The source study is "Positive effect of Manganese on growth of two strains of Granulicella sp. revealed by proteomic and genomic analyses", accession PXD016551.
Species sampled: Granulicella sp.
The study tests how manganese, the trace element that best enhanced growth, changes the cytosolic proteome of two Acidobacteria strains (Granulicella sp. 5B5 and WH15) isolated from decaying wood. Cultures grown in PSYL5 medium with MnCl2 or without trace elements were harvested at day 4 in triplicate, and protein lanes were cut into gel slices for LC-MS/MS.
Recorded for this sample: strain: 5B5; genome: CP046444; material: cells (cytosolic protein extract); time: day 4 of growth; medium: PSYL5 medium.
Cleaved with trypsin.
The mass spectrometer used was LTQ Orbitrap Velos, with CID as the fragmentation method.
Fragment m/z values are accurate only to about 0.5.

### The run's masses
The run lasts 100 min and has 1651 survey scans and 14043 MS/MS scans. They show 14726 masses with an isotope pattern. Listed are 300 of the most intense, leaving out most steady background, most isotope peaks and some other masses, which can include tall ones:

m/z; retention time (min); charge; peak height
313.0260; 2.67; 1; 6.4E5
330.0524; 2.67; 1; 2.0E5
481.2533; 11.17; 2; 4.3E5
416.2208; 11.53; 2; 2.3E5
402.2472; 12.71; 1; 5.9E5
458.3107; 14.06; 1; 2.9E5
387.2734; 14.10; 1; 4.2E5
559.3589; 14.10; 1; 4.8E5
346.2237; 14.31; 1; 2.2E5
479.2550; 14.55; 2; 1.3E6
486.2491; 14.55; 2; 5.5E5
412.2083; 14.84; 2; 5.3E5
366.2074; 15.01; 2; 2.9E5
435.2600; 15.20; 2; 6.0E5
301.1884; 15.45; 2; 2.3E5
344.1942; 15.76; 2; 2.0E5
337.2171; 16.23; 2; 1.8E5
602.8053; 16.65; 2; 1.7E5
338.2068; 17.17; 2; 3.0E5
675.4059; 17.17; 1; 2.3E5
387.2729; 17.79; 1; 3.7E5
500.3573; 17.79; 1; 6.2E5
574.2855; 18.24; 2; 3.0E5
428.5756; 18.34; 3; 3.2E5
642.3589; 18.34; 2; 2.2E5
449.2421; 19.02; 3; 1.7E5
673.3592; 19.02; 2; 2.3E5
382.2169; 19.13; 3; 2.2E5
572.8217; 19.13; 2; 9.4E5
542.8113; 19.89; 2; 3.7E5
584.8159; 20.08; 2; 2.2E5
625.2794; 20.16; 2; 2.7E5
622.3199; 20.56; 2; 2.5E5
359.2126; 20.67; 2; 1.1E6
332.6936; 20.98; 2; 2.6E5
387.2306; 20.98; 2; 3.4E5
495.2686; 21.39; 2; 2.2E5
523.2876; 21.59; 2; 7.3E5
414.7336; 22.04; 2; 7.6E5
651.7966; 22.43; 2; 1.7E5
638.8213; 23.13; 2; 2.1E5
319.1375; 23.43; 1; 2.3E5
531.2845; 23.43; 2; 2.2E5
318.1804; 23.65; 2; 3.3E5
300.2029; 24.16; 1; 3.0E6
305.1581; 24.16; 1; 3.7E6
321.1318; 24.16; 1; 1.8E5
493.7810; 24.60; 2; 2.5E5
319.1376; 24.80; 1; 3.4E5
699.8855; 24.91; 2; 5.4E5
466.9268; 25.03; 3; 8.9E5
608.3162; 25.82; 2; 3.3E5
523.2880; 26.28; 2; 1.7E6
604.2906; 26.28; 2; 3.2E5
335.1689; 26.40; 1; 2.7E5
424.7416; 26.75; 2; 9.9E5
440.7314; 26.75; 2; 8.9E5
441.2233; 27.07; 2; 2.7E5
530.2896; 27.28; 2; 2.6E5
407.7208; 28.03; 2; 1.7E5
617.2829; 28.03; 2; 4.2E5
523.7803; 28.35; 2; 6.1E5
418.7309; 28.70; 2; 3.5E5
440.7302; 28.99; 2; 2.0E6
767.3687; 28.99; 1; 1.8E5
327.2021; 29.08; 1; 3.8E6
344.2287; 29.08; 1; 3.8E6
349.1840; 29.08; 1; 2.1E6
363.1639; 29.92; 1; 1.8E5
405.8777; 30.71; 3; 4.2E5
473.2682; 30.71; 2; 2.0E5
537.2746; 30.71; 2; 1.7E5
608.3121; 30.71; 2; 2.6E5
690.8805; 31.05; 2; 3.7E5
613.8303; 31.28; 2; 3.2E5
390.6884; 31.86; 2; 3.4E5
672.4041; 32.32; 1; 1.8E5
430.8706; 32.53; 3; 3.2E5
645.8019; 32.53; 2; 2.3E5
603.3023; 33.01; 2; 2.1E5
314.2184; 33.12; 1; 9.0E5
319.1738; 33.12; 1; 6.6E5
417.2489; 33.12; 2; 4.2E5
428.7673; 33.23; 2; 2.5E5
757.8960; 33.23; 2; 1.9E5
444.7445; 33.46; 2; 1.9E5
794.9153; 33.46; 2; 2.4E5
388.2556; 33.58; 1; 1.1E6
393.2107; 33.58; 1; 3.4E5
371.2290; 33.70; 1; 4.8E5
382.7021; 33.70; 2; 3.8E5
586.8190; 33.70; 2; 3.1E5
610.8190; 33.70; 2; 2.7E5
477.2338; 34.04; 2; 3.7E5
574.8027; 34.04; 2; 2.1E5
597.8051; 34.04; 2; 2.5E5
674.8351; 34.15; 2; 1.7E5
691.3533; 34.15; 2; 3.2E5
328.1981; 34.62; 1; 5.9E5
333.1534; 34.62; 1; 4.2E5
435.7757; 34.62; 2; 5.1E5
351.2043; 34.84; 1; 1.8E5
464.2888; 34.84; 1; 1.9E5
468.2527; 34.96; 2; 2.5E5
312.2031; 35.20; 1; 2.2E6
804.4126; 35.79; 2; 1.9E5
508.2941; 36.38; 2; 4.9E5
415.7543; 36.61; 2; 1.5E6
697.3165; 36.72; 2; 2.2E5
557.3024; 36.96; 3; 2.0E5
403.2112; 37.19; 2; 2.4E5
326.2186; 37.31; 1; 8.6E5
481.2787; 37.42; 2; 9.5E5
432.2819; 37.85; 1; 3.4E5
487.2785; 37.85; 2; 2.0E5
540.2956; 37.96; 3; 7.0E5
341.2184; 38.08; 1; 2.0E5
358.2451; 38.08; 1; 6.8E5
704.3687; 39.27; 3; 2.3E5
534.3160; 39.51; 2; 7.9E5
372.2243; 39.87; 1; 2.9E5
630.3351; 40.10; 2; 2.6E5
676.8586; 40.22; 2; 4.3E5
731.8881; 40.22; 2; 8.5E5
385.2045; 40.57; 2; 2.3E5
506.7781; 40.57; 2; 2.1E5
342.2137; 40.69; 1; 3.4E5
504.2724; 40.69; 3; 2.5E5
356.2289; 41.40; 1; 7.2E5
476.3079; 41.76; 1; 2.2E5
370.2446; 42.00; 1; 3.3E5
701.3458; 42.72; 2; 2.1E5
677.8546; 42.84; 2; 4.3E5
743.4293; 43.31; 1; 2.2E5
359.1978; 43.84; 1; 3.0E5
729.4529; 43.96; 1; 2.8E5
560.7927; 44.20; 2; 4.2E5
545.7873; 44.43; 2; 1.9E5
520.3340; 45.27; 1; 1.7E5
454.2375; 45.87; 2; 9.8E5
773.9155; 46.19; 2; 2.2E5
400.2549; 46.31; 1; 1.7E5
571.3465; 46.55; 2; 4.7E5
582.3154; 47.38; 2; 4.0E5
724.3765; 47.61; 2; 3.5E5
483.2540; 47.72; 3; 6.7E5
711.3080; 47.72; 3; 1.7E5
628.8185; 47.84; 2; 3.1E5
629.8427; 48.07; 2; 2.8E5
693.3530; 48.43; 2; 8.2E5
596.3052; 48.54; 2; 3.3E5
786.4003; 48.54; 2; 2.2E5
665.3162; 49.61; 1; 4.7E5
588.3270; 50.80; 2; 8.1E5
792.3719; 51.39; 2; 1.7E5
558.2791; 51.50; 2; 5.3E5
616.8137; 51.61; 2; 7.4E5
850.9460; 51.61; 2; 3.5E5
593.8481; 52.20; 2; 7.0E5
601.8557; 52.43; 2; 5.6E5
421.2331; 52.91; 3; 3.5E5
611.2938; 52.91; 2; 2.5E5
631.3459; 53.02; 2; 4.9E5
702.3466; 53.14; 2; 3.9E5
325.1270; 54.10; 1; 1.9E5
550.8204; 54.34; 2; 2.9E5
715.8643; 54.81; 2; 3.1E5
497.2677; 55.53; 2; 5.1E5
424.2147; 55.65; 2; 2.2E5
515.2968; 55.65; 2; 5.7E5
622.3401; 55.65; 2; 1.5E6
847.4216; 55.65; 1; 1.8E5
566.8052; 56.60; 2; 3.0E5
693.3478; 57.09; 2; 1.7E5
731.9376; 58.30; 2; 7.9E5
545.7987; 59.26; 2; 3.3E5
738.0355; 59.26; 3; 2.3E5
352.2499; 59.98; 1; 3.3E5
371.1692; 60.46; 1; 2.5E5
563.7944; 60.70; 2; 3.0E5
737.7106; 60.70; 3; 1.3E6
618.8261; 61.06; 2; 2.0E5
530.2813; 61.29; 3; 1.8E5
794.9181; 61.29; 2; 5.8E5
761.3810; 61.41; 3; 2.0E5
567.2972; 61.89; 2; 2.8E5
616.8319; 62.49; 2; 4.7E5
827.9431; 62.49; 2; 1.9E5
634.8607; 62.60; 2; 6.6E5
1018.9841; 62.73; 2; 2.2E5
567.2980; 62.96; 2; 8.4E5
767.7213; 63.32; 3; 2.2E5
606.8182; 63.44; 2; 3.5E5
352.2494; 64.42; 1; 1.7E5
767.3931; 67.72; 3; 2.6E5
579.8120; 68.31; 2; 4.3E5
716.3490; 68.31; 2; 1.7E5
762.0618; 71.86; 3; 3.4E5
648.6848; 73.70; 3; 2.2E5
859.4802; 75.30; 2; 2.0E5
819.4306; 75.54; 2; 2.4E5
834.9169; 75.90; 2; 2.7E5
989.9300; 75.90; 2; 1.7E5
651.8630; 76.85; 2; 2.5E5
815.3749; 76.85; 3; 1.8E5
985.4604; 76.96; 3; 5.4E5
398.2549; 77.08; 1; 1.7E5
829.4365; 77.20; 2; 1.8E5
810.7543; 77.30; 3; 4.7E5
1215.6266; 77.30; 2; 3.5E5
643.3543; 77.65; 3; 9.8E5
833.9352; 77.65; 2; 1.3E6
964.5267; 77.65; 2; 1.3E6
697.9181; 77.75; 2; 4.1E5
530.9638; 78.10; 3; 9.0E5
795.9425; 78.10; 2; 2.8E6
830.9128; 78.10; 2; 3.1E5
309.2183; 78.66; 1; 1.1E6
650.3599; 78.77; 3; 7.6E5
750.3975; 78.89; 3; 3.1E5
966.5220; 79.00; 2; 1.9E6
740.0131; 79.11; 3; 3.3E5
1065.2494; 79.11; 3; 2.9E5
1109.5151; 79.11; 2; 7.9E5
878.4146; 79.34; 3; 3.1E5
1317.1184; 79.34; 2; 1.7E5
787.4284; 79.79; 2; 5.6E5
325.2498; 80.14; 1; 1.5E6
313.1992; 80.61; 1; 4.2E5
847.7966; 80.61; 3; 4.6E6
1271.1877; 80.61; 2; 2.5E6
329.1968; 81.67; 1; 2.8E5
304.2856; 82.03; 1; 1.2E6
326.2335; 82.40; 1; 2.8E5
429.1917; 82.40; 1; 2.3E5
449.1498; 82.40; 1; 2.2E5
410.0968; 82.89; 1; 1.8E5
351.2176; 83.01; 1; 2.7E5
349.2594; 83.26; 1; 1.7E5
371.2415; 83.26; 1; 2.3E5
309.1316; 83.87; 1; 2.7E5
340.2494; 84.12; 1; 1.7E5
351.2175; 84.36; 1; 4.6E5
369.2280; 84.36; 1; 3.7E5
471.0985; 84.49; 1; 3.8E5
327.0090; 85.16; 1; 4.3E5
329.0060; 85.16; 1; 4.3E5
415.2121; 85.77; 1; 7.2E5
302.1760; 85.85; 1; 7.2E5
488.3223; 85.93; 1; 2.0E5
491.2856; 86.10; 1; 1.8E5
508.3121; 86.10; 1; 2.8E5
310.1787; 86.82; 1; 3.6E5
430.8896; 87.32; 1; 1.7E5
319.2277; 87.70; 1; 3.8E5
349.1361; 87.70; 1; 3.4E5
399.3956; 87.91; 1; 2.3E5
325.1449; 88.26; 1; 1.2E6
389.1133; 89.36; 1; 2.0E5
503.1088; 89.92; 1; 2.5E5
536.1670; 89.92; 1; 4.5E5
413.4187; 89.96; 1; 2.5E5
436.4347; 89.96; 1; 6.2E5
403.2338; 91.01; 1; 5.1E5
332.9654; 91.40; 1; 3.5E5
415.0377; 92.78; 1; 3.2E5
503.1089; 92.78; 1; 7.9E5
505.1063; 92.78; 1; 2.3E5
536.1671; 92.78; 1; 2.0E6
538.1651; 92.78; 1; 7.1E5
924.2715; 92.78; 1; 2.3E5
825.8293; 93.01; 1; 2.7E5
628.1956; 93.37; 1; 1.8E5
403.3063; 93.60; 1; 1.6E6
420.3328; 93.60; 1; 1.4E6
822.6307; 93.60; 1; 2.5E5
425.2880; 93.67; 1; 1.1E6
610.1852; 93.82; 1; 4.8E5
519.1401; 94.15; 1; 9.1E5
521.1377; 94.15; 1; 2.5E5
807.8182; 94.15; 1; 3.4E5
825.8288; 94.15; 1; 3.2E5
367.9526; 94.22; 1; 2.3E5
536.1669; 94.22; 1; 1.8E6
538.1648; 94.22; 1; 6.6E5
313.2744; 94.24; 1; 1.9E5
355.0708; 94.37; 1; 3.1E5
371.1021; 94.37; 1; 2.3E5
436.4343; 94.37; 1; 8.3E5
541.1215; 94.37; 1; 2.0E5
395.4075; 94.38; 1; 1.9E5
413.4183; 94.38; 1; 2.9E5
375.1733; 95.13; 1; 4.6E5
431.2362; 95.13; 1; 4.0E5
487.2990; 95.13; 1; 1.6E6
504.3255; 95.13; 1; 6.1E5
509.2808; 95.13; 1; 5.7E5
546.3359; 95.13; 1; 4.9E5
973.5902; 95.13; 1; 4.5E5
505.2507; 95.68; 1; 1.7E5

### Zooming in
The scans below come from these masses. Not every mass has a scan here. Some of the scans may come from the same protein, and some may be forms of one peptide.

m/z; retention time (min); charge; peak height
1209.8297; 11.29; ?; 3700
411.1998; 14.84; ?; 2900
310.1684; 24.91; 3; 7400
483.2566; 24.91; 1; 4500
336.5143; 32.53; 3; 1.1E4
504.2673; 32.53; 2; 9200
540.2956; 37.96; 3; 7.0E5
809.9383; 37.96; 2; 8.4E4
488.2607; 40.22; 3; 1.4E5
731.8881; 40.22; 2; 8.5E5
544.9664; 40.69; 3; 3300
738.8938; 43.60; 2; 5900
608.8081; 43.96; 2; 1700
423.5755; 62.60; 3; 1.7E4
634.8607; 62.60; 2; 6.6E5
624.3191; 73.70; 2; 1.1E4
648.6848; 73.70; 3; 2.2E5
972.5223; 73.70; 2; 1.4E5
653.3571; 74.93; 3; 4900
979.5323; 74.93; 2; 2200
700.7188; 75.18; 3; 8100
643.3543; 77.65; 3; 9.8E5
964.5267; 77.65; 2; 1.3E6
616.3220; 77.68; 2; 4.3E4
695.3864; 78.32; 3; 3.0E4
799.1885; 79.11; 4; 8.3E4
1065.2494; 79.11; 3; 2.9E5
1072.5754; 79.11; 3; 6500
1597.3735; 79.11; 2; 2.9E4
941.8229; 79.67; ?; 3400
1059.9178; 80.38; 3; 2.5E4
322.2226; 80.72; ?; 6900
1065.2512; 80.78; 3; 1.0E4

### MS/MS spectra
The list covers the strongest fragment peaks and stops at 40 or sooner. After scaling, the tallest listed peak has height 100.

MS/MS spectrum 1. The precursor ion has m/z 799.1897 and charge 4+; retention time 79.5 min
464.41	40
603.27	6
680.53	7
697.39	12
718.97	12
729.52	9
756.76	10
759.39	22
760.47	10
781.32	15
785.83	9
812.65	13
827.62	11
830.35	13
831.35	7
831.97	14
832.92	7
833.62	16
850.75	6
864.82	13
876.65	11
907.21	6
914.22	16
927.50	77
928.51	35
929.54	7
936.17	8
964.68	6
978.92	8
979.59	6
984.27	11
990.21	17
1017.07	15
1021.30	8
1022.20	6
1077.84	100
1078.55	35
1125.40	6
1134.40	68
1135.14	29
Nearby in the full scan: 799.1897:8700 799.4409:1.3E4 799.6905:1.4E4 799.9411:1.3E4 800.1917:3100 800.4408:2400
Peak identities: 603.27 = y5; 759.39 = y7; 830.35 = y8; 927.50 = y9; 464.41 = y9^2; 864.82 = y16^2; 990.21 = y27^3; 697.39 = b6; 1077.84 = b19^2; 1134.40 = b20^2; 760.47 = y7+i; 831.35 = y8+i; 928.51 = y9+i
Shortlist:
1) LIDILEPTQQTVDALM(ox)KLDLPAGVDVEIK: 0.90

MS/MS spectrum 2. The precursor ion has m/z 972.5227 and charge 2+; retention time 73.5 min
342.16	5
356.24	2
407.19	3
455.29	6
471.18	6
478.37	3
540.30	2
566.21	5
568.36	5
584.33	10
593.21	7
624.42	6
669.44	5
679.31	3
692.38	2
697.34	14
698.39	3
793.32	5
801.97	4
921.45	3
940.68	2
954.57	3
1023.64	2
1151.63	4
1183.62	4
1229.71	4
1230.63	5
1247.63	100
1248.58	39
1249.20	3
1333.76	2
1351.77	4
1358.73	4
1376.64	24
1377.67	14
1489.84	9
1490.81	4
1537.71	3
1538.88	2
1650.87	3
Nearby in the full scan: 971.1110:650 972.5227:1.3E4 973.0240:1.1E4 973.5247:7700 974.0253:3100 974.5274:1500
Peak identities: 407.19 = y3; 478.37 = y4; 593.21 = y5; 692.38 = y6; 793.32 = y7; 921.45 = y8; 1247.63 = y11; 624.42 = y11^2; 1376.64 = y12; 1489.84 = y13; 801.97 = y14^2; 342.16 = b3; 455.29 = b4; 568.36 = b5; 697.34 = b6; 1023.64 = b9; 1151.63 = b10; 1351.77 = b12; 1537.71 = b14; 1650.87 = b15; 1229.71 = y11-H2O; 1230.63 = y11-NH3; 1358.73 = y12-H2O; 679.31 = b6-H2O; 1333.76 = b12-H2O; 540.30 = a5; 669.44 = a6; 698.39 = b6+i; 1248.58 = y11+i; 1377.67 = y12+i; 1490.81 = y13+i; 1538.88 = b14+i
Shortlist:
1) LIDILEPTQQTVDALM(ox)K: 0.99

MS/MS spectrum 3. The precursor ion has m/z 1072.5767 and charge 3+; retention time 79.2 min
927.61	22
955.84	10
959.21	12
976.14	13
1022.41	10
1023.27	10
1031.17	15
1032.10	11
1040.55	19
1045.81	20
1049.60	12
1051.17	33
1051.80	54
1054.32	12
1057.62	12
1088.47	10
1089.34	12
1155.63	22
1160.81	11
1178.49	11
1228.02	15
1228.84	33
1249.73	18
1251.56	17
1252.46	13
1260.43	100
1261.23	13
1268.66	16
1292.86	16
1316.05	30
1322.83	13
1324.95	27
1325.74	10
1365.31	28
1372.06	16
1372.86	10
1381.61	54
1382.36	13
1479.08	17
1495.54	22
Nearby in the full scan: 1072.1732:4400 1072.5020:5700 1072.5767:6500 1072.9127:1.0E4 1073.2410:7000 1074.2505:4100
Peak identities: none
Shortlist: unidentified

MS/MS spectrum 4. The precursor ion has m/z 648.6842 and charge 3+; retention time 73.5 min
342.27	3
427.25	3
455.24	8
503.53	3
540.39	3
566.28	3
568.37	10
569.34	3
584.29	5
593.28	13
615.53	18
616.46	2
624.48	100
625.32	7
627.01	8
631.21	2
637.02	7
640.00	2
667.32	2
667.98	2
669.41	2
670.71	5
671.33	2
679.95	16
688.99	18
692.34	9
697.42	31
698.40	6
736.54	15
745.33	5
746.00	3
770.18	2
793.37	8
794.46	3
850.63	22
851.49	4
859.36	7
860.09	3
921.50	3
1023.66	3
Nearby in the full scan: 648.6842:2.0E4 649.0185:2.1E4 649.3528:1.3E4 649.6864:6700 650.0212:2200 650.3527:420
The same neutral mass as scan 2, in a different charge state and at about the same time. Recurring here: scan 2's b5, b6, b9, y5, y6, y7, y8 and y11^2.
Peak identities: 593.28 = y5; 692.34 = y6; 793.37 = y7; 921.50 = y8; 624.48 = y11^2; 688.99 = y12^2; 745.33 = y13^2; 859.36 = y15^2; 342.27 = b3; 455.24 = b4; 568.37 = b5; 697.42 = b6; 1023.66 = b9; 627.01 = b11^2; 615.53 = y11-H2O^2; 679.95 = y12-H2O^2; 736.54 = y13-H2O^2; 850.63 = y15-H2O^2; 667.32 = b12-H2O^2; 427.25 = a4; 540.39 = a5; 669.41 = a6; 569.34 = b5+i; 698.40 = b6+i
Shortlist:
1) LIDILEPTQQTVDALM(ox)K: 0.99

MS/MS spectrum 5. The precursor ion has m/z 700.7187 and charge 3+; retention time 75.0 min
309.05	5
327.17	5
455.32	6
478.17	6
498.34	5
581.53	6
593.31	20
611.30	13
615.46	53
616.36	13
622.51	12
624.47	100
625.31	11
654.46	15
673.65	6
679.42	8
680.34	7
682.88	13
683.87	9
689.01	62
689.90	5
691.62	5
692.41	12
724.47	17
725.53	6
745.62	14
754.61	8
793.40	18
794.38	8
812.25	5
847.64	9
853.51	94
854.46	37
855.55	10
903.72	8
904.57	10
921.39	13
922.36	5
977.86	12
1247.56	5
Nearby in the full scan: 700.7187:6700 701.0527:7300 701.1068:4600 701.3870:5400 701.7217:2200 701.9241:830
Against scan 2, the neutral mass is about 156.10 Da heavier. The peaks in common include that scan's y4, y5, y6, y7, y8, y11 and y11^2. Moved by the same mass: that scan's b3 to 498.34 (b4 here), b4 to 611.30 (b5 here), b5 to 724.47 (b6 here), b6 to 853.51 (b7 here).
Peak identities: 478.17 = y4; 593.31 = y5; 692.41 = y6; 793.40 = y7; 921.39 = y8; 1247.56 = y11; 624.47 = y11^2; 689.01 = y12^2; 498.34 = b4; 611.30 = b5; 724.47 = b6; 853.51 = b7; 654.46 = b11^2; 754.61 = b13^2; 812.25 = b14^2; 847.64 = b15^2; 977.86 = b17^2; 615.46 = y11-H2O^2; 581.53 = b10-H2O^2; 745.62 = y13^2 or b13-H2O^2; 725.53 = b6+i; 794.38 = y7+i; 854.46 = b7+i; 922.36 = y8+i
Shortlist:
1) RLIDILEPTQQTVDALM(ox)K: 0.99

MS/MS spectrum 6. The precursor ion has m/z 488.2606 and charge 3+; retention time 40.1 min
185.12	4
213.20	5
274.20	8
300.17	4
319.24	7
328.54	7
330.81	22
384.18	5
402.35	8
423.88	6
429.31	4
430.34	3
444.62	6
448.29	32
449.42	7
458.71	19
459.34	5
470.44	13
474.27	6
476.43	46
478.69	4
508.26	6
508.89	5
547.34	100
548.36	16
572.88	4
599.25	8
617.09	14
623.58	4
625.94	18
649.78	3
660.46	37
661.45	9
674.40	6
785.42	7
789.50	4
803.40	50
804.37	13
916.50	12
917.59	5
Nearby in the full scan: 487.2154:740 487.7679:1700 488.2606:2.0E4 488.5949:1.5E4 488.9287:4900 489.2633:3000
Peak identities: 319.24 = y3; 448.29 = y4; 547.34 = y5; 274.20 = y5^2; 660.46 = y6; 330.81 = y6^2; 789.50 = y7; 423.88 = y8^2; 474.27 = y9^2; 625.94 = y12^2; 213.20 = b2; 429.31 = b4; 674.40 = b7; 803.40 = b8; 402.35 = b8^2; 916.50 = b9; 458.71 = b9^2; 508.26 = b10^2; 572.88 = b11^2; 623.58 = b12^2; 617.09 = y12-H2O^2; 599.25 = b6-H2O; 785.42 = b8-H2O; 185.12 = a2; 300.17 = a3; 449.42 = y4+i; 548.36 = y5+i; 661.45 = y6+i; 804.37 = b8+i; 917.59 = b9+i
Shortlist:
1) VLDTSTGEIVETAK: 0.99

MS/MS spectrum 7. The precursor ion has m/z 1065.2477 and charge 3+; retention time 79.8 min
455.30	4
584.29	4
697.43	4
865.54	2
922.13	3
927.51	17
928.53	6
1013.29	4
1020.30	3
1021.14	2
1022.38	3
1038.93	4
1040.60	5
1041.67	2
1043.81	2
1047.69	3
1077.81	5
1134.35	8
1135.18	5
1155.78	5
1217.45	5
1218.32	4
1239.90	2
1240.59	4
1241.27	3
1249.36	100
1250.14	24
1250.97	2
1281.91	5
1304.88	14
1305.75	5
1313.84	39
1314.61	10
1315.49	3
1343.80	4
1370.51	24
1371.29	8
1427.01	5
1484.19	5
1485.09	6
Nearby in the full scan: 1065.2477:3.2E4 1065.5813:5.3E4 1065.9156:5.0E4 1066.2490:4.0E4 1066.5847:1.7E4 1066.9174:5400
The same neutral mass as scan 1, at another charge and at about the same time. Recurring here: that scan's b6, b20^2 and y9.
Peak identities: 927.51 = y9; 1040.60 = y10; 1155.78 = y11; 922.13 = y17^2; 1249.36 = y23^2; 1313.84 = y24^2; 1370.51 = y25^2; 1427.01 = y26^2; 1484.19 = y27^2; 455.30 = b4; 697.43 = b6; 1020.30 = b18^2; 1134.35 = b20^2; 1304.88 = y24-H2O^2; 928.53 = y9+i; 1041.67 = y10+i
Shortlist:
1) LIDILEPTQQTVDALM(ox)KLDLPAGVDVEIK: 0.90

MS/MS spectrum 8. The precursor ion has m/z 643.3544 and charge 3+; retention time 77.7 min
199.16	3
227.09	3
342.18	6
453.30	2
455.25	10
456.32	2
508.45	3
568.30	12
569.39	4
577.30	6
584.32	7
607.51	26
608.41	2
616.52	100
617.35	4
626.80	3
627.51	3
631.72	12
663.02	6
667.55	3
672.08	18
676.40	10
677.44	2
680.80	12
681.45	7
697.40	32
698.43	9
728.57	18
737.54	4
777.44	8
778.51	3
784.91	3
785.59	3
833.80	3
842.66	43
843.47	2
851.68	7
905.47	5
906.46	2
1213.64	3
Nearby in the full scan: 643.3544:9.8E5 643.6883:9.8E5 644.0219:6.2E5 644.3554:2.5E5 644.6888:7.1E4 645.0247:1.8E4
Relative to scan 4, the neutral mass is about 15.99 Da lighter. The peaks in common include that scan's b3, b4, b6 and b11^2. Shifted by that mass, divided by the ion's charge: scan 4's y5 to 577.30, y6 to 676.40, y7 to 777.44, y8 to 905.47, y11^2 to 616.52.
Peak identities: 577.30 = y5; 676.40 = y6; 777.44 = y7; 905.47 = y8; 453.30 = y8^2; 616.52 = y11^2; 680.80 = y12^2; 737.54 = y13^2; 851.68 = y15^2; 227.09 = b2; 342.18 = b3; 455.25 = b4; 697.40 = b6; 626.80 = b11^2; 508.45 = y9-H2O^2; 1213.64 = y11-H2O; 607.51 = y11-H2O^2; 672.08 = y12-H2O^2; 728.57 = y13-H2O^2; 784.91 = y14-H2O^2; 842.66 = y15-H2O^2; 667.55 = b12-H2O^2; 199.16 = a2; 456.32 = b4+i; 677.44 = y6+i; 698.43 = b6+i; 778.51 = y7+i; 906.46 = y8+i
Shortlist:
1) LIDILEPTQQTVDALMK: 0.99

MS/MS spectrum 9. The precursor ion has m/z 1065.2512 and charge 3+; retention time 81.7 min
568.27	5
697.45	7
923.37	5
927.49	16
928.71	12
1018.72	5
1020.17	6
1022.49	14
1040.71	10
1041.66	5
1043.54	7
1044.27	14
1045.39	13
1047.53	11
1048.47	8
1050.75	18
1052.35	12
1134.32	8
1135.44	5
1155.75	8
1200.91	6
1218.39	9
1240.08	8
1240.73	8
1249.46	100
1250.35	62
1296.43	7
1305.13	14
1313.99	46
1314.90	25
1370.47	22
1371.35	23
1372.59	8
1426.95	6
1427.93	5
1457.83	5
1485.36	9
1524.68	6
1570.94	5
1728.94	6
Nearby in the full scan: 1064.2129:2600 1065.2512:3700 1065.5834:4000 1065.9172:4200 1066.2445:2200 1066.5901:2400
The same neutral mass as scan 1, at another charge, but 2 min later. Recurring here: that scan's b6, b20^2 and y9.
Peak identities: 927.49 = y9; 1040.71 = y10; 1155.75 = y11; 1200.91 = y22^2; 1249.46 = y23^2; 1313.99 = y24^2; 1370.47 = y25^2; 1426.95 = y26^2; 568.27 = b5; 697.45 = b6; 1020.17 = b18^2; 1134.32 = b20^2; 1218.39 = b22^2; 1296.43 = b24^2; 1524.68 = b28^2; 1305.13 = y24-H2O^2 or y24-NH3^2; 1041.66 = y10+i
Shortlist:
1) LIDILEPTQQTVDALM(ox)KLDLPAGVDVEIK: 0.90

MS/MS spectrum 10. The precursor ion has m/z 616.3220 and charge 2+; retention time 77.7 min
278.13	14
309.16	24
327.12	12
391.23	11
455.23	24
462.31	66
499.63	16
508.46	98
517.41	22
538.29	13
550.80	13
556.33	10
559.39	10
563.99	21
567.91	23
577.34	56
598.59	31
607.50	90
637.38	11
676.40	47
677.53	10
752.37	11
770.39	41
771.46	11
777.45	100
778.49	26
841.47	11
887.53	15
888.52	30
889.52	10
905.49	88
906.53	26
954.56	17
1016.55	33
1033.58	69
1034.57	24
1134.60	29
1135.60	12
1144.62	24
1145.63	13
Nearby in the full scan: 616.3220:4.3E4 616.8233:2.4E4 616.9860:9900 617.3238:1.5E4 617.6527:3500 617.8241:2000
Against scan 8, the neutral mass is about 696.41 Da lighter. The peaks in common include that scan's y5, y6, y7 and y8.
Peak identities: 278.13 = y2; 391.23 = y3; 462.31 = y4; 577.34 = y5; 676.40 = y6; 777.45 = y7; 905.49 = y8; 1033.58 = y9; 517.41 = y9^2; 1134.60 = y10; 567.91 = y10^2; 327.12 = b3; 455.23 = b4; 556.33 = b5; 770.39 = b7; 841.47 = b8; 954.56 = b9; 887.53 = y8-H2O; 888.52 = y8-NH3; 1016.55 = y9-NH3; 309.16 = b3-H2O; 538.29 = b5-H2O; 637.38 = b6-H2O; 752.37 = b7-H2O; 607.50 = p-H2O^2; 677.53 = y6+i; 771.46 = b7+i; 778.49 = y7+i; 889.52 = y8-NH3+i; 906.53 = y8+i; 1034.57 = y9+i; 1135.60 = y10+i
Shortlist:
1) PTQQTVDALMK: 0.99

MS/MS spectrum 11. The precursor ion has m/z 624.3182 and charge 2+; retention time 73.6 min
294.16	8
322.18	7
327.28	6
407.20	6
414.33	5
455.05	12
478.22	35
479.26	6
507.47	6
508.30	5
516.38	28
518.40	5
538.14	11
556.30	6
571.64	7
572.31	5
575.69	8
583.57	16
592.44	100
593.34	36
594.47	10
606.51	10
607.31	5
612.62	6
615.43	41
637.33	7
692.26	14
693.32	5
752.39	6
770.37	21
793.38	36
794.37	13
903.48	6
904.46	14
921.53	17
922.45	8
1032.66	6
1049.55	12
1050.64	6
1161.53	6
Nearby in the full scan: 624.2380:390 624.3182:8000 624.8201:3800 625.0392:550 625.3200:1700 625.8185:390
Compared with scan 10, the neutral mass is about 15.99 Da heavier. Shared peaks include scan 10's b3, b4, b5 and b7. Shifted by that mass: scan 10's y2 to 294.16, y3 to 407.20, y4 to 478.22, y5 to 593.34, y6 to 692.26.
Peak identities: 294.16 = y2; 407.20 = y3; 478.22 = y4; 593.34 = y5; 692.26 = y6; 793.38 = y7; 921.53 = y8; 1049.55 = y9; 327.28 = b3; 455.05 = b4; 556.30 = b5; 770.37 = b7; 903.48 = y8-H2O; 904.46 = y8-NH3; 516.38 = y9-H2O^2; 538.14 = b5-H2O; 637.33 = b6-H2O; 752.39 = b7-H2O; 615.43 = p-H2O^2; 479.26 = y4+i; 594.47 = y5+i; 693.32 = y6+i; 794.37 = y7+i; 922.45 = y8+i; 1050.64 = y9+i
Shortlist:
1) PTQQTVDALM(ox)K: 0.99

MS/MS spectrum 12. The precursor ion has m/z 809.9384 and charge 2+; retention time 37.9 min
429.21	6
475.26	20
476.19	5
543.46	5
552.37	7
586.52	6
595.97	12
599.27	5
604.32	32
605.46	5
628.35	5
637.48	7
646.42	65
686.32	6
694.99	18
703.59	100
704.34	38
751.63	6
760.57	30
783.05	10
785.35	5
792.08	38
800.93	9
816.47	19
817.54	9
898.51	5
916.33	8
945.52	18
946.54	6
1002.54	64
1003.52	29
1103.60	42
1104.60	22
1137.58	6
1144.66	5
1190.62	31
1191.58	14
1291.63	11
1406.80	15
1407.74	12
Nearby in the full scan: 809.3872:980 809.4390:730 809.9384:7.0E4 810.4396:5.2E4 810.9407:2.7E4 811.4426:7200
Against scan 6, this peptide measures about 156.10 Da heavier. Recurring here: scan 6's b4 and b9. Moved by the same mass, divided by the ion's charge: scan 6's y3 to 475.26 (y4 here), y4 to 604.32 (y5 here), y6 to 816.47 (y7 here), y7 to 945.52 (y8 here), y9^2 to 552.37 (y10^2 here).
Peak identities: 475.26 = y4; 604.32 = y5; 816.47 = y7; 945.52 = y8; 1002.54 = y9; 1103.60 = y10; 552.37 = y10^2; 1190.62 = y11; 595.97 = y11^2; 1291.63 = y12; 646.42 = y12^2; 1406.80 = y13; 760.57 = y14^2; 429.21 = b4; 916.33 = b9; 1144.66 = b11; 686.32 = y6-NH3; 543.46 = y10-H2O^2; 637.48 = y12-H2O^2; 694.99 = y13-H2O^2; 599.27 = b6-H2O; 785.35 = b8-H2O; 898.51 = b9-H2O; 703.59 = y6 or y13^2; 800.93 = p-H2O^2; 476.19 = y4+i; 605.46 = y5+i; 817.54 = y7+i; 946.54 = y8+i; 1003.52 = y9+i; 1104.60 = y10+i; 1191.58 = y11+i; 1407.74 = y13+i
Shortlist:
1) VLDTSTGEIVETAKR: 0.99

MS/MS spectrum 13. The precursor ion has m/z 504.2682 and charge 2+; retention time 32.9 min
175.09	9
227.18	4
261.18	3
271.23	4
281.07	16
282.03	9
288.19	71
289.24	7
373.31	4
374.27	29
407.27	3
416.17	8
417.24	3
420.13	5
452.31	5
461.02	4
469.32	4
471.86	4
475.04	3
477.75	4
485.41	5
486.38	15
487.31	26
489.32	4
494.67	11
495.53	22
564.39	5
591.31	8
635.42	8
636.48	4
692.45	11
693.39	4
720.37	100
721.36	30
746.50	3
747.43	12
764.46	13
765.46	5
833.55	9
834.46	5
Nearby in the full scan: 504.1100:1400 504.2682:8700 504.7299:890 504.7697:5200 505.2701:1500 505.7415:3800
Peak identities: 175.09 = y1; 288.19 = y2; 564.39 = y4; 635.42 = y5; 764.46 = y6; 373.31 = b3; 591.31 = b5; 720.37 = b6; 833.55 = b7; 271.23 = y2-NH3; 746.50 = y6-H2O; 747.43 = y6-NH3; 227.18 = b2-NH3; 495.53 = p-H2O^2; 636.48 = y5+i; 721.36 = b6+i; 765.46 = y6+i; 834.46 = b7+i
Shortlist:
1) SREAFEIR: 0.99

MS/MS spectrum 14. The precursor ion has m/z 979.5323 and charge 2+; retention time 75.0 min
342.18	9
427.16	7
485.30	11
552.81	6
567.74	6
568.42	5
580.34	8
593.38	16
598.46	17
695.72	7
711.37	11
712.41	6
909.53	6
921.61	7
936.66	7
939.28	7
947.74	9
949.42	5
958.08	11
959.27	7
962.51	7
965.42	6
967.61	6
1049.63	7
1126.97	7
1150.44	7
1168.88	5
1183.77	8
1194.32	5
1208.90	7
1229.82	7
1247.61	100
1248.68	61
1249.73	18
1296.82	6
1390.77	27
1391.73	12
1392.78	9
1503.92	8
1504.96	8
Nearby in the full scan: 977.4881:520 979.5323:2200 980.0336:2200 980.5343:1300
Compared with scan 2, the neutral mass is about 14.02 Da heavier. Shared peaks include scan 2's b3, b5, y5, y8 and y11. Shifted by that mass: that scan's b6 to 711.37, y12 to 1390.77, y13 to 1503.92.
Peak identities: 593.38 = y5; 921.61 = y8; 1049.63 = y9; 1247.61 = y11; 1390.77 = y12; 1503.92 = y13; 342.18 = b3; 568.42 = b5; 711.37 = b6; 909.53 = b8; 1229.82 = y11-H2O; 712.41 = b6+i; 1248.68 = y11+i; 1391.73 = y12+i; 1504.96 = y13+i
Shortlist:
1) LIDILE(me)PTQQTVDALM(ox)K: 0.90

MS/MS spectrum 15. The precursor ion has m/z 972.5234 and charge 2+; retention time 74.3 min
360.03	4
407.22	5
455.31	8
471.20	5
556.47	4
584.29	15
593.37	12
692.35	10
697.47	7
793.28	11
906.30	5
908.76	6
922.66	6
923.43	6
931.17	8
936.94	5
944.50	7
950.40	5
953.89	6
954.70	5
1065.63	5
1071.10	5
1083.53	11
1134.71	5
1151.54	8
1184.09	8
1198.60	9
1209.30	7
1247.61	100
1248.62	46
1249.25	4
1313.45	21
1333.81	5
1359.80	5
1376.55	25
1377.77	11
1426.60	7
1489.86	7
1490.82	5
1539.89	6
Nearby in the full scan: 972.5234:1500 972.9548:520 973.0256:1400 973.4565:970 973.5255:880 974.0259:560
Same precursor as scan 2. The peaks in common include that scan's b10, y3, y5, y6, y7, y11, y12 and y13.
Peak identities: 407.22 = y3; 593.37 = y5; 692.35 = y6; 793.28 = y7; 1247.61 = y11; 1376.55 = y12; 1489.86 = y13; 455.31 = b4; 697.47 = b6; 1151.54 = b10; 1359.80 = y12-NH3; 1134.71 = b10-NH3; 1333.81 = b12-H2O; 1248.62 = y11+i; 1490.82 = y13+i
Shortlist:
1) LIDILEPTQQTVDALM(ox)K: 0.90

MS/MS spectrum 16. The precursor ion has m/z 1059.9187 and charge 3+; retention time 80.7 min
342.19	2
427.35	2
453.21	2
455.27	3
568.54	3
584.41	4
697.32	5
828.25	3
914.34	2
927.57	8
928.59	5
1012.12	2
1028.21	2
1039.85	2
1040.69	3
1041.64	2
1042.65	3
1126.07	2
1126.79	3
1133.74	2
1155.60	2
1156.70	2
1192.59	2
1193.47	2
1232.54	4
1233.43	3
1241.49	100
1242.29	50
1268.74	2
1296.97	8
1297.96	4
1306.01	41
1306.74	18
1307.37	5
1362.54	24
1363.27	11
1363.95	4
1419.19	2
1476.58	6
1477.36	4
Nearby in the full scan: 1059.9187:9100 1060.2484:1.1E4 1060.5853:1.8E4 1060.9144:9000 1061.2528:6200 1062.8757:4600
Relative to scan 7, this peptide measures about 15.99 Da lighter. Recurring here: scan 7's b4, b6, y9, y10 and y11. Moved by the same mass, divided by the ion's charge: that scan's b20^2 to 1126.07, y23^2 to 1241.49, y24^2 to 1306.01, y25^2 to 1362.54, y26^2 to 1419.19.
Peak identities: 927.57 = y9; 1040.69 = y10; 1155.60 = y11; 1268.74 = y12; 1192.59 = y22^2; 1241.49 = y23^2; 1306.01 = y24^2; 1362.54 = y25^2; 1419.19 = y26^2; 1476.58 = y27^2; 342.19 = b3; 455.27 = b4; 568.54 = b5; 697.32 = b6; 1126.07 = b20^2; 1296.97 = y24-H2O^2; 928.59 = y9+i; 1041.64 = y10+i; 1156.70 = y11+i
Shortlist:
1) LIDILEPTQQTVDALMKLDLPAGVDVEIK: 0.90

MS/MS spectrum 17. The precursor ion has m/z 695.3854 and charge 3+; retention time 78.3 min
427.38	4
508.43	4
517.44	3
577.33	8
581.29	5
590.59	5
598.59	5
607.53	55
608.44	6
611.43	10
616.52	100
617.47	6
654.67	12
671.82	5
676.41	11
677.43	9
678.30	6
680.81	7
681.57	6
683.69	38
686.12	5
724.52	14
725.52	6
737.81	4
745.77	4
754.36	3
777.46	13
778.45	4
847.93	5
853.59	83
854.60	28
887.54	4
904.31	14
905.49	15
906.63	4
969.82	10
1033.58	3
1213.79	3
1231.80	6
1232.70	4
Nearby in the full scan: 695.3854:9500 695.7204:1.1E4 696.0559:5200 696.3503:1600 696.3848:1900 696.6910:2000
Against scan 5, this peptide measures about 16.00 Da lighter. Shared peaks include scan 5's b5, b6, b7 and b11^2. Moved by the same mass, divided by the ion's charge: scan 5's b17^2 to 969.82, y5 to 577.33, y6 to 676.41, y7 to 777.46, y8 to 905.49.
Peak identities: 577.33 = y5; 676.41 = y6; 777.46 = y7; 905.49 = y8; 1033.58 = y9; 1231.80 = y11; 616.52 = y11^2; 680.81 = y12^2; 611.43 = b5; 724.52 = b6; 853.59 = b7; 427.38 = b7^2; 590.59 = b10^2; 654.67 = b11^2; 904.31 = b16^2; 969.82 = b17^2; 887.54 = y8-H2O; 508.43 = y9-H2O^2; 607.53 = y11-H2O^2; 725.52 = b6+i; 778.45 = y7+i; 854.60 = b7+i; 906.63 = y8+i; 1232.70 = y11+i
Shortlist:
1) RLIDILEPTQQTVDALMK: 0.99

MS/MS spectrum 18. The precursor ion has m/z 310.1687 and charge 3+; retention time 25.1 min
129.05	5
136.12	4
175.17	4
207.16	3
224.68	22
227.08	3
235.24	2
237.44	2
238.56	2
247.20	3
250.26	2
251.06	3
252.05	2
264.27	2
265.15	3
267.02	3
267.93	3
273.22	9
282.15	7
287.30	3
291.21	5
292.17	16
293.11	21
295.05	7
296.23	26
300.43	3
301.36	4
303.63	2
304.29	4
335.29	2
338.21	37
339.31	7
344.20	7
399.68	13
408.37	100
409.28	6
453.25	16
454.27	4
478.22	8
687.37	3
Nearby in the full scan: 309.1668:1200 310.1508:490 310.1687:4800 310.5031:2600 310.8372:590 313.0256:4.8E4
Peak identities: 175.17 = y1; 338.21 = y2; 453.25 = y3; 687.37 = y5; 344.20 = y5^2; 408.37 = y6^2; 296.23 = b5^2 or b3-NH3; 399.68 = y6-NH3^2 or y6-H2O^2; 136.12 = imm Y; 454.27 = y3+i
Shortlist:
1) LKAYDYR: 0.98

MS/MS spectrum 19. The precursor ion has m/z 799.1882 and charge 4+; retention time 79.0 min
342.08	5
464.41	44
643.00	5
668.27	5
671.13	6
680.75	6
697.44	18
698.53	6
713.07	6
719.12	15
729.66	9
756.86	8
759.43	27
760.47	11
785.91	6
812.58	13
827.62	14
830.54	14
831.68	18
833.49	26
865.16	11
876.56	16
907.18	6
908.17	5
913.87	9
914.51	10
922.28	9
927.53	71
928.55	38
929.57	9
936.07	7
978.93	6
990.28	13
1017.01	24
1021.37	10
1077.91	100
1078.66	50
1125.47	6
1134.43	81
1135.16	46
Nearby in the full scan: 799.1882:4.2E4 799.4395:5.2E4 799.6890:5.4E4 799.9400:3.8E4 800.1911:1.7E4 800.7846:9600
Same neutral mass as scan 7, at another charge. The peaks in common include scan 7's b6, b20^2, y9 and y17^2.
Peak identities: 759.43 = y7; 830.54 = y8; 927.53 = y9; 464.41 = y9^2; 922.28 = y17^2; 833.49 = y23^3; 876.56 = y24^3; 990.28 = y27^3; 342.08 = b3; 697.44 = b6; 1077.91 = b19^2; 1134.43 = b20^2; 913.87 = y25^3 or y17-NH3^2; 698.53 = b6+i; 760.47 = y7+i; 928.55 = y9+i
Shortlist:
1) LIDILEPTQQTVDALM(ox)KLDLPAGVDVEIK: 0.90

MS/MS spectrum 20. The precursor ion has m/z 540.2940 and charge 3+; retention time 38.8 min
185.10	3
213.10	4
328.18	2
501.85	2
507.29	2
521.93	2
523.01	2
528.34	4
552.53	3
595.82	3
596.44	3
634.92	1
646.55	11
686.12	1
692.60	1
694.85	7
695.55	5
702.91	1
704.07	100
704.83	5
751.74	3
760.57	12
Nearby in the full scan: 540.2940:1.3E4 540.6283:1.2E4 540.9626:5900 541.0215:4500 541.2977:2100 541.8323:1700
Same neutral mass as scan 12, at another charge. The peaks in common include that scan's y10^2, y11^2, y12^2 and y14^2.
Peak identities: 552.53 = y10^2; 595.82 = y11^2; 646.55 = y12^2; 704.07 = y13^2; 760.57 = y14^2; 213.10 = b2; 328.18 = b3; 694.85 = y13-H2O^2; 185.10 = a2
Shortlist:
1) VLDTSTGEIVETAKR: 0.99

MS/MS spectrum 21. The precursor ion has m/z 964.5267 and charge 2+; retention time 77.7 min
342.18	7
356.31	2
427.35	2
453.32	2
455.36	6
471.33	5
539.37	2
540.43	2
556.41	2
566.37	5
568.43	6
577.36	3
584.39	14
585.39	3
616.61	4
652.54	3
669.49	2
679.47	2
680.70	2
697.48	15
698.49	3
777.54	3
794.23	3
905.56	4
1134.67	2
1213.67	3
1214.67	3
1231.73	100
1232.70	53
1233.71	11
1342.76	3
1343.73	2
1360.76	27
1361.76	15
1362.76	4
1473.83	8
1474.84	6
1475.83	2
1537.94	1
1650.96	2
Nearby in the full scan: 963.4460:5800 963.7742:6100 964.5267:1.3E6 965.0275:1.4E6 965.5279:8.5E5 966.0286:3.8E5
Same neutral mass as scan 8, at another charge and at about the same time. Recurring here: scan 8's b3, b4, b6, y5, y7, y8, y8^2 and y11^2.
Peak identities: 577.36 = y5; 777.54 = y7; 905.56 = y8; 453.32 = y8^2; 1231.73 = y11; 616.61 = y11^2; 1360.76 = y12; 1473.83 = y13; 794.23 = y14^2; 342.18 = b3; 455.36 = b4; 568.43 = b5; 697.48 = b6; 1537.94 = b14; 1650.96 = b15; 1213.67 = y11-H2O; 1214.67 = y11-NH3; 1342.76 = y12-H2O; 679.47 = b6-H2O; 427.35 = a4; 669.49 = a6; 698.49 = b6+i; 1232.70 = y11+i; 1361.76 = y12+i; 1474.84 = y13+i
Shortlist:
1) LIDILEPTQQTVDALMK: 0.99

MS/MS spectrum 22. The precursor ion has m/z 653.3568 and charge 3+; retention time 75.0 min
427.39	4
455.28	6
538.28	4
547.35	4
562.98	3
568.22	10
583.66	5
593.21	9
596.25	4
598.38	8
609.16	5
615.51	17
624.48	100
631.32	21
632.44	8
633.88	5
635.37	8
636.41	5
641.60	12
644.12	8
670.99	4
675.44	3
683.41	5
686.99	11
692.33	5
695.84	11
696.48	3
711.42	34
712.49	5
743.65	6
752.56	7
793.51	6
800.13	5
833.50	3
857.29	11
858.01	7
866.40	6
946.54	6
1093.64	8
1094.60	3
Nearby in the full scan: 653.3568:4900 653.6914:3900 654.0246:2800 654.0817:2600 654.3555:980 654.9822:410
Peak identities: 593.21 = y5; 692.33 = y6; 793.51 = y7; 624.48 = y11^2; 695.84 = y12^2; 752.56 = y13^2; 866.40 = y15^2; 568.22 = b5; 711.42 = b6; 633.88 = b11^2; 615.51 = y11-H2O^2; 686.99 = y12-H2O^2; 857.29 = y15-H2O^2; 712.49 = b6+i
Shortlist:
1) LIDILE(me)PTQQTVDALM(ox)K: 0.40

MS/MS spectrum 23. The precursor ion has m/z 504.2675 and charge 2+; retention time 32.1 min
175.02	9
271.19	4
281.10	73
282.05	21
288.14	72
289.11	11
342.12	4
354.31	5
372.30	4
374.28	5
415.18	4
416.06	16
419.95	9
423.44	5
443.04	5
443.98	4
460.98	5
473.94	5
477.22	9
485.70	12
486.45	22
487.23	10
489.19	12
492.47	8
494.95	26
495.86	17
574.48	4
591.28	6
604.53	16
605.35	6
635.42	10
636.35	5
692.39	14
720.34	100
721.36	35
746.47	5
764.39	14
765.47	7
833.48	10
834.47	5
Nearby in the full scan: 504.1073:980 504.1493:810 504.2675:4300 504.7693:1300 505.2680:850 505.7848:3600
Same precursor as scan 13. Recurring here: scan 13's b5, b6, b7, y1, y2, y5 and y6.
Peak identities: 175.02 = y1; 288.14 = y2; 635.42 = y5; 764.39 = y6; 460.98 = y7^2; 591.28 = b5; 720.34 = b6; 833.48 = b7; 271.19 = y2-NH3; 746.47 = y6-H2O; 636.35 = y5+i; 721.36 = b6+i; 765.47 = y6+i; 834.47 = b7+i
Shortlist:
1) SREAFEIR: 0.99

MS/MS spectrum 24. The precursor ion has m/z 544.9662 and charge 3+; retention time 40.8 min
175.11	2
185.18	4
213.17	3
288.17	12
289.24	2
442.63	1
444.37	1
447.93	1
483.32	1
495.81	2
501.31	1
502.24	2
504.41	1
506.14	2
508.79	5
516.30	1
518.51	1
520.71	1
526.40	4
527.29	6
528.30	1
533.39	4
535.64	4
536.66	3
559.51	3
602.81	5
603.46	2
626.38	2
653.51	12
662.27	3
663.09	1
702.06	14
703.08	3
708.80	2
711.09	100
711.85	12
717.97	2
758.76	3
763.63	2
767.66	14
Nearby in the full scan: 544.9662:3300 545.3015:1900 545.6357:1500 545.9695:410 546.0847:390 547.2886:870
Compared with scan 12, the neutral mass is about 14.01 Da heavier. Shifted by that mass, divided by the ion's charge: scan 12's y10^2 to 559.51, y11^2 to 602.81, y12^2 to 653.51, y14^2 to 767.66.
Peak identities: 508.79 = y9^2; 559.51 = y10^2; 602.81 = y11^2; 653.51 = y12^2; 711.09 = y13^2; 767.66 = y14^2; 213.17 = b2; 702.06 = y13-H2O^2; 185.18 = a2
Shortlist:
1) VLDTSTGE(me)IVETAKR: 0.55
2) VLDTSTGEIVE(me)TAKR: 0.25
3) VLDTSTGEIVETAK(me)R: 0.05
The peaks do not settle the modification site.

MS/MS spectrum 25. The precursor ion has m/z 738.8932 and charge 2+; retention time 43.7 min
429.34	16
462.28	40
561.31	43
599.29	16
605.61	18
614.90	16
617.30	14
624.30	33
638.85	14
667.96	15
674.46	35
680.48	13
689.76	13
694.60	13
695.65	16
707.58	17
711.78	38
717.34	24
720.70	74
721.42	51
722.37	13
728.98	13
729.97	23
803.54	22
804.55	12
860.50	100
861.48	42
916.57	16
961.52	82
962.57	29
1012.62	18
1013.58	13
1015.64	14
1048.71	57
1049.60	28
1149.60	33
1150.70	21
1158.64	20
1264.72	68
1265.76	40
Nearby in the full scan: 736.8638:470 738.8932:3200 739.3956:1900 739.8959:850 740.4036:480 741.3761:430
Compared with scan 6, this peptide measures about 14.01 Da heavier. The peaks in common include that scan's b4 and b9. Moved by the same mass: that scan's y4 to 462.28, y5 to 561.31, y6 to 674.46, y7 to 803.54.
Peak identities: 462.28 = y4; 561.31 = y5; 674.46 = y6; 803.54 = y7; 860.50 = y8; 961.52 = y9; 1048.71 = y10; 1149.60 = y11; 1264.72 = y12; 429.34 = b4; 617.30 = b6; 916.57 = b9; 1015.64 = b10; 1158.64 = b11; 680.48 = y13-H2O^2; 599.29 = b6-H2O; 729.97 = p-H2O^2; 804.55 = y7+i; 861.48 = y8+i; 962.57 = y9+i; 1049.60 = y10+i; 1150.70 = y11+i; 1265.76 = y12+i
Shortlist:
1) VLDTSTGEIVE(me)TAK: 0.90

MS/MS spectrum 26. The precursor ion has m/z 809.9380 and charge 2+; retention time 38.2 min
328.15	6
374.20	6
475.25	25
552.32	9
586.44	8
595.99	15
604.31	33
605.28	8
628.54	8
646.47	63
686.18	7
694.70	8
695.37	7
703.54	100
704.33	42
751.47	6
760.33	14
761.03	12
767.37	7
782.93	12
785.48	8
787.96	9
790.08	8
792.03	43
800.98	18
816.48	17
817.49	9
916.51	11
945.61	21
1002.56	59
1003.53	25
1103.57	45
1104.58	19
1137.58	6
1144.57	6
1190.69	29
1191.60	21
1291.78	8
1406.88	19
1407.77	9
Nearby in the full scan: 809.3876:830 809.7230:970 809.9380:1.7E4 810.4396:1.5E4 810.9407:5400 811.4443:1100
Same precursor as scan 12 and at about the same time. Recurring here: scan 12's y10, y10^2, y11, y11^2, y12, y12^2, y13 and y14^2.
Peak identities: 374.20 = y3; 475.25 = y4; 604.31 = y5; 703.54 = y6; 816.48 = y7; 945.61 = y8; 1002.56 = y9; 1103.57 = y10; 552.32 = y10^2; 1190.69 = y11; 595.99 = y11^2; 1291.78 = y12; 646.47 = y12^2; 1406.88 = y13; 760.33 = y14^2; 328.15 = b3; 916.51 = b9; 1144.57 = b11; 586.44 = y5-H2O; 751.47 = y14-H2O^2; 785.48 = b8-H2O; 800.98 = p-H2O^2; 605.28 = y5+i; 817.49 = y7+i; 1003.53 = y9+i; 1104.58 = y10+i; 1191.60 = y11+i; 1407.77 = y13+i
Shortlist:
1) VLDTSTGEIVETAKR: 0.99

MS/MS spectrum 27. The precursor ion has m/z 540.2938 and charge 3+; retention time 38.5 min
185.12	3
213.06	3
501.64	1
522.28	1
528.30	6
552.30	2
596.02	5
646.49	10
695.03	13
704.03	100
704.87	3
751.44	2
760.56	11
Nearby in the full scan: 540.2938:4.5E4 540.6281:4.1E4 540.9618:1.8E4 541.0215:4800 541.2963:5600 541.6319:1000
The same precursor as scan 20 and at about the same time. Recurring here: scan 20's b2, y11^2, y12^2, y13^2 and y14^2.
Peak identities: 596.02 = y11^2; 646.49 = y12^2; 704.03 = y13^2; 760.56 = y14^2; 213.06 = b2; 695.03 = y13-H2O^2; 185.12 = a2
Shortlist:
1) VLDTSTGEIVETAKR: 0.90

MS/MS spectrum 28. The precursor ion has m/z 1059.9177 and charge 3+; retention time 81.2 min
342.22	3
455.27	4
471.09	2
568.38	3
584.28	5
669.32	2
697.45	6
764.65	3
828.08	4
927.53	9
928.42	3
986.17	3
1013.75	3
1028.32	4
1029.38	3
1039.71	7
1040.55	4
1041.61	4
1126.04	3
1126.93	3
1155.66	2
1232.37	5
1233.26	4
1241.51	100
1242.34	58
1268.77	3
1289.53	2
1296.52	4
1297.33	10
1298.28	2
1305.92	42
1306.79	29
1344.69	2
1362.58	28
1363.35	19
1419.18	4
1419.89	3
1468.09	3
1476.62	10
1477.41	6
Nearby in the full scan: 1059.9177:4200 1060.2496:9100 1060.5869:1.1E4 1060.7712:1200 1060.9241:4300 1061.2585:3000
Same precursor as scan 16. The peaks in common include scan 16's b20^2, y9, y11, y12, y23^2, y24^2, y25^2 and y27^2.
Peak identities: 927.53 = y9; 1155.66 = y11; 1268.77 = y12; 764.65 = y14^2; 1241.51 = y23^2; 1305.92 = y24^2; 1362.58 = y25^2; 1476.62 = y27^2; 342.22 = b3; 455.27 = b4; 568.38 = b5; 697.45 = b6; 1126.04 = b20^2; 928.42 = y9+i
Shortlist:
1) LIDILEPTQQTVDALMKLDLPAGVDVEIK: 0.90

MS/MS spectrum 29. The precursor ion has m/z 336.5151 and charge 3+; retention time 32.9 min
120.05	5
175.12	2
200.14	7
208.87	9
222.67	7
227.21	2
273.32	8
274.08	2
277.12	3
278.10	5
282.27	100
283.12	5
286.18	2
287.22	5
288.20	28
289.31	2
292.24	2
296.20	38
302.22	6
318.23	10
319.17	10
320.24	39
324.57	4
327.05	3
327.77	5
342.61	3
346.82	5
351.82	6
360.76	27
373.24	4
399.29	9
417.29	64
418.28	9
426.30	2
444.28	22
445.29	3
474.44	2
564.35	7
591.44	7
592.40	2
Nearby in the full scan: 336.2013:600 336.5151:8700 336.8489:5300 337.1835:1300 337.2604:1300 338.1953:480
Same neutral mass as scan 13, at another charge and at about the same time. Shared peaks include scan 13's b3, b5, y1, y2 and y4.
Peak identities: 175.12 = y1; 288.20 = y2; 417.29 = y3; 564.35 = y4; 318.23 = y5^2; 373.24 = b3; 444.28 = b4; 222.67 = b4^2; 591.44 = b5; 296.20 = b5^2; 360.76 = b6^2; 399.29 = y3-H2O; 120.05 = imm F; 418.28 = y3+i; 445.29 = b4+i; 592.40 = b5+i
Shortlist:
1) SREAFEIR: 0.99

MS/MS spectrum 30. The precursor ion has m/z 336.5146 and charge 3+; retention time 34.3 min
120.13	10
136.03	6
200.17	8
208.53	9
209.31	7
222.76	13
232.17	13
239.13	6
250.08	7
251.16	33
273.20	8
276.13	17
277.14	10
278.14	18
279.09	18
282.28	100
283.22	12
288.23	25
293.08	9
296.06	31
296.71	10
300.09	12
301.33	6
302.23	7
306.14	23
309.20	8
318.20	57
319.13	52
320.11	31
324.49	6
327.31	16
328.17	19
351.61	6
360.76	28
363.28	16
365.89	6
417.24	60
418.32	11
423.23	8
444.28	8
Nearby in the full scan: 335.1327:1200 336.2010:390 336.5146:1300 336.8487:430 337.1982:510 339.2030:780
The same precursor as scan 29. The peaks in common include scan 29's b4, b4^2, b5^2, b6^2, y2, y3 and y5^2.
Peak identities: 288.23 = y2; 417.24 = y3; 318.20 = y5^2; 444.28 = b4; 222.76 = b4^2; 296.06 = b5^2; 360.76 = b6^2; 120.13 = imm F; 418.32 = y3+i
Shortlist:
1) SREAFEIR: 0.90

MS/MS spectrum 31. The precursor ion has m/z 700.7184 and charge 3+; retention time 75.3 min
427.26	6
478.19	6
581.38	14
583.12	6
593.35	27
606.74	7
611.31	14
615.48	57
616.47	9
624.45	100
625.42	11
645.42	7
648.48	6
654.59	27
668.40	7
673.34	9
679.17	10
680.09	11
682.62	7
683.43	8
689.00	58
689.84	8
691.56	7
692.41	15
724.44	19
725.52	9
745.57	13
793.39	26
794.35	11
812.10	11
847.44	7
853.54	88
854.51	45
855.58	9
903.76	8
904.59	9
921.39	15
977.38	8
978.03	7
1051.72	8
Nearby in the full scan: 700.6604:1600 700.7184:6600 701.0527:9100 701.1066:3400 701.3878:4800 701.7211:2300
Same precursor as scan 5 and at about the same time. Recurring here: scan 5's b17^2, y4, y5, y6, y7, y8, y11^2 and y12^2.
Peak identities: 478.19 = y4; 593.35 = y5; 692.41 = y6; 793.39 = y7; 921.39 = y8; 624.45 = y11^2; 689.00 = y12^2; 611.31 = b5; 724.44 = b6; 853.54 = b7; 427.26 = b7^2; 1051.72 = b9; 654.59 = b11^2; 812.10 = b14^2; 847.44 = b15^2; 977.38 = b17^2; 615.48 = y11-H2O^2; 581.38 = b10-H2O^2; 645.42 = b11-H2O^2; 745.57 = y13^2 or b13-H2O^2; 725.52 = b6+i; 794.35 = y7+i; 854.51 = b7+i
Shortlist:
1) RLIDILEPTQQTVDALM(ox)K: 0.99

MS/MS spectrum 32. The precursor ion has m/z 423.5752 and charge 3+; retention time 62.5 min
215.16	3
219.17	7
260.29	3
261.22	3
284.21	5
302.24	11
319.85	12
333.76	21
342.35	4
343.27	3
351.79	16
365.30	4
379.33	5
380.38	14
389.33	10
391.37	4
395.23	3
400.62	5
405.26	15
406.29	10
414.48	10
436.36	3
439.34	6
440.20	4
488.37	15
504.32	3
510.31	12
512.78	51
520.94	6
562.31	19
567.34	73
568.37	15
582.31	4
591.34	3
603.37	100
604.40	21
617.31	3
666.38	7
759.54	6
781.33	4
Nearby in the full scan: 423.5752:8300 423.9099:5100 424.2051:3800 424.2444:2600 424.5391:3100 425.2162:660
Peak identities: 260.29 = y2; 389.33 = y3; 488.37 = y4; 603.37 = y5; 302.24 = y5^2; 351.79 = y6^2; 759.54 = y7; 380.38 = y7^2; 520.94 = y10^2; 342.35 = b3; 439.34 = b4; 510.31 = b5; 567.34 = b6; 284.21 = b6^2; 666.38 = b7; 333.76 = b7^2; 781.33 = b8; 391.37 = b8^2; 568.37 = b6+i; 604.40 = y5+i
Shortlist:
1) LDLPAGVDVEIK: 0.99

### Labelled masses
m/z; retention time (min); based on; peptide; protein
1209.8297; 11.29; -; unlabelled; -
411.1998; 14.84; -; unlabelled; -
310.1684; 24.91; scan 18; LKAYDYR; rpsJ
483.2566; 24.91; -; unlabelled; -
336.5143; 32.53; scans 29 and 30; SREAFEIR; rpsJ
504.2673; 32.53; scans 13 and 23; SREAFEIR; rpsJ
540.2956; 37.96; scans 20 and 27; VLDTSTGEIVETAKR; rpsJ
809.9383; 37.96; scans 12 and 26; VLDTSTGEIVETAKR; rpsJ
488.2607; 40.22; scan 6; VLDTSTGEIVETAK; rpsJ
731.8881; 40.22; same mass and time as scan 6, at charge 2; VLDTSTGEIVETAK; rpsJ
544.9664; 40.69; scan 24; VLDTSTGE(me)IVETAKR (site uncertain); rpsJ
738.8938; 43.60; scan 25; VLDTSTGEIVE(me)TAK; rpsJ
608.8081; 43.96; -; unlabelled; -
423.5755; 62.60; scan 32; LDLPAGVDVEIK; rpsJ
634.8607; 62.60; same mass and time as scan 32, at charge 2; LDLPAGVDVEIK; rpsJ
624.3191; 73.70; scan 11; PTQQTVDALM(ox)K; rpsJ
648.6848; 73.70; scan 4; LIDILEPTQQTVDALM(ox)K; rpsJ
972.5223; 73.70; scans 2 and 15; LIDILEPTQQTVDALM(ox)K; rpsJ
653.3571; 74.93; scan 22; LIDILE(me)PTQQTVDALM(ox)K (only a guess); rpsJ, if the peptide is right
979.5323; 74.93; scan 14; LIDILE(me)PTQQTVDALM(ox)K; rpsJ
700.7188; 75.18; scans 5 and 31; RLIDILEPTQQTVDALM(ox)K; rpsJ
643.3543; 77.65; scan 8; LIDILEPTQQTVDALMK; rpsJ
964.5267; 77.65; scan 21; LIDILEPTQQTVDALMK; rpsJ
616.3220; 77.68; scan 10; PTQQTVDALMK; rpsJ
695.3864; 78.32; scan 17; RLIDILEPTQQTVDALMK; rpsJ
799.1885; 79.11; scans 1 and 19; LIDILEPTQQTVDALM(ox)KLDLPAGVDVEIK; rpsJ
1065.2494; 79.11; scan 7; LIDILEPTQQTVDALM(ox)KLDLPAGVDVEIK; rpsJ
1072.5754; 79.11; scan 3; unlabelled; -
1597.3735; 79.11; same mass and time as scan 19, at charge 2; LIDILEPTQQTVDALM(ox)KLDLPAGVDVEIK; rpsJ
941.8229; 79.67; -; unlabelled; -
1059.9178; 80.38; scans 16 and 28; LIDILEPTQQTVDALMKLDLPAGVDVEIK; rpsJ
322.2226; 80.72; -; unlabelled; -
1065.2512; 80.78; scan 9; LIDILEPTQQTVDALM(ox)KLDLPAGVDVEIK; rpsJ

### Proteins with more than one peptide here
- Scans 1, 2, 4, 5, 6, 7, 8, 9, 10, 11, 12, 13, 14, 15, 16, 17, 18, 19, 20, 21, 23, 24, 25, 26, 27, 28, 29, 30, 31 and 32: 9 peptides of Small ribosomal subunit protein uS10 (rpsJ, A0A7W7ZB47, Granulicella aggregans). These scans cover residues 10-31, 61-68 and 72-101 of its 105 residues. Scan 22 may belong here too.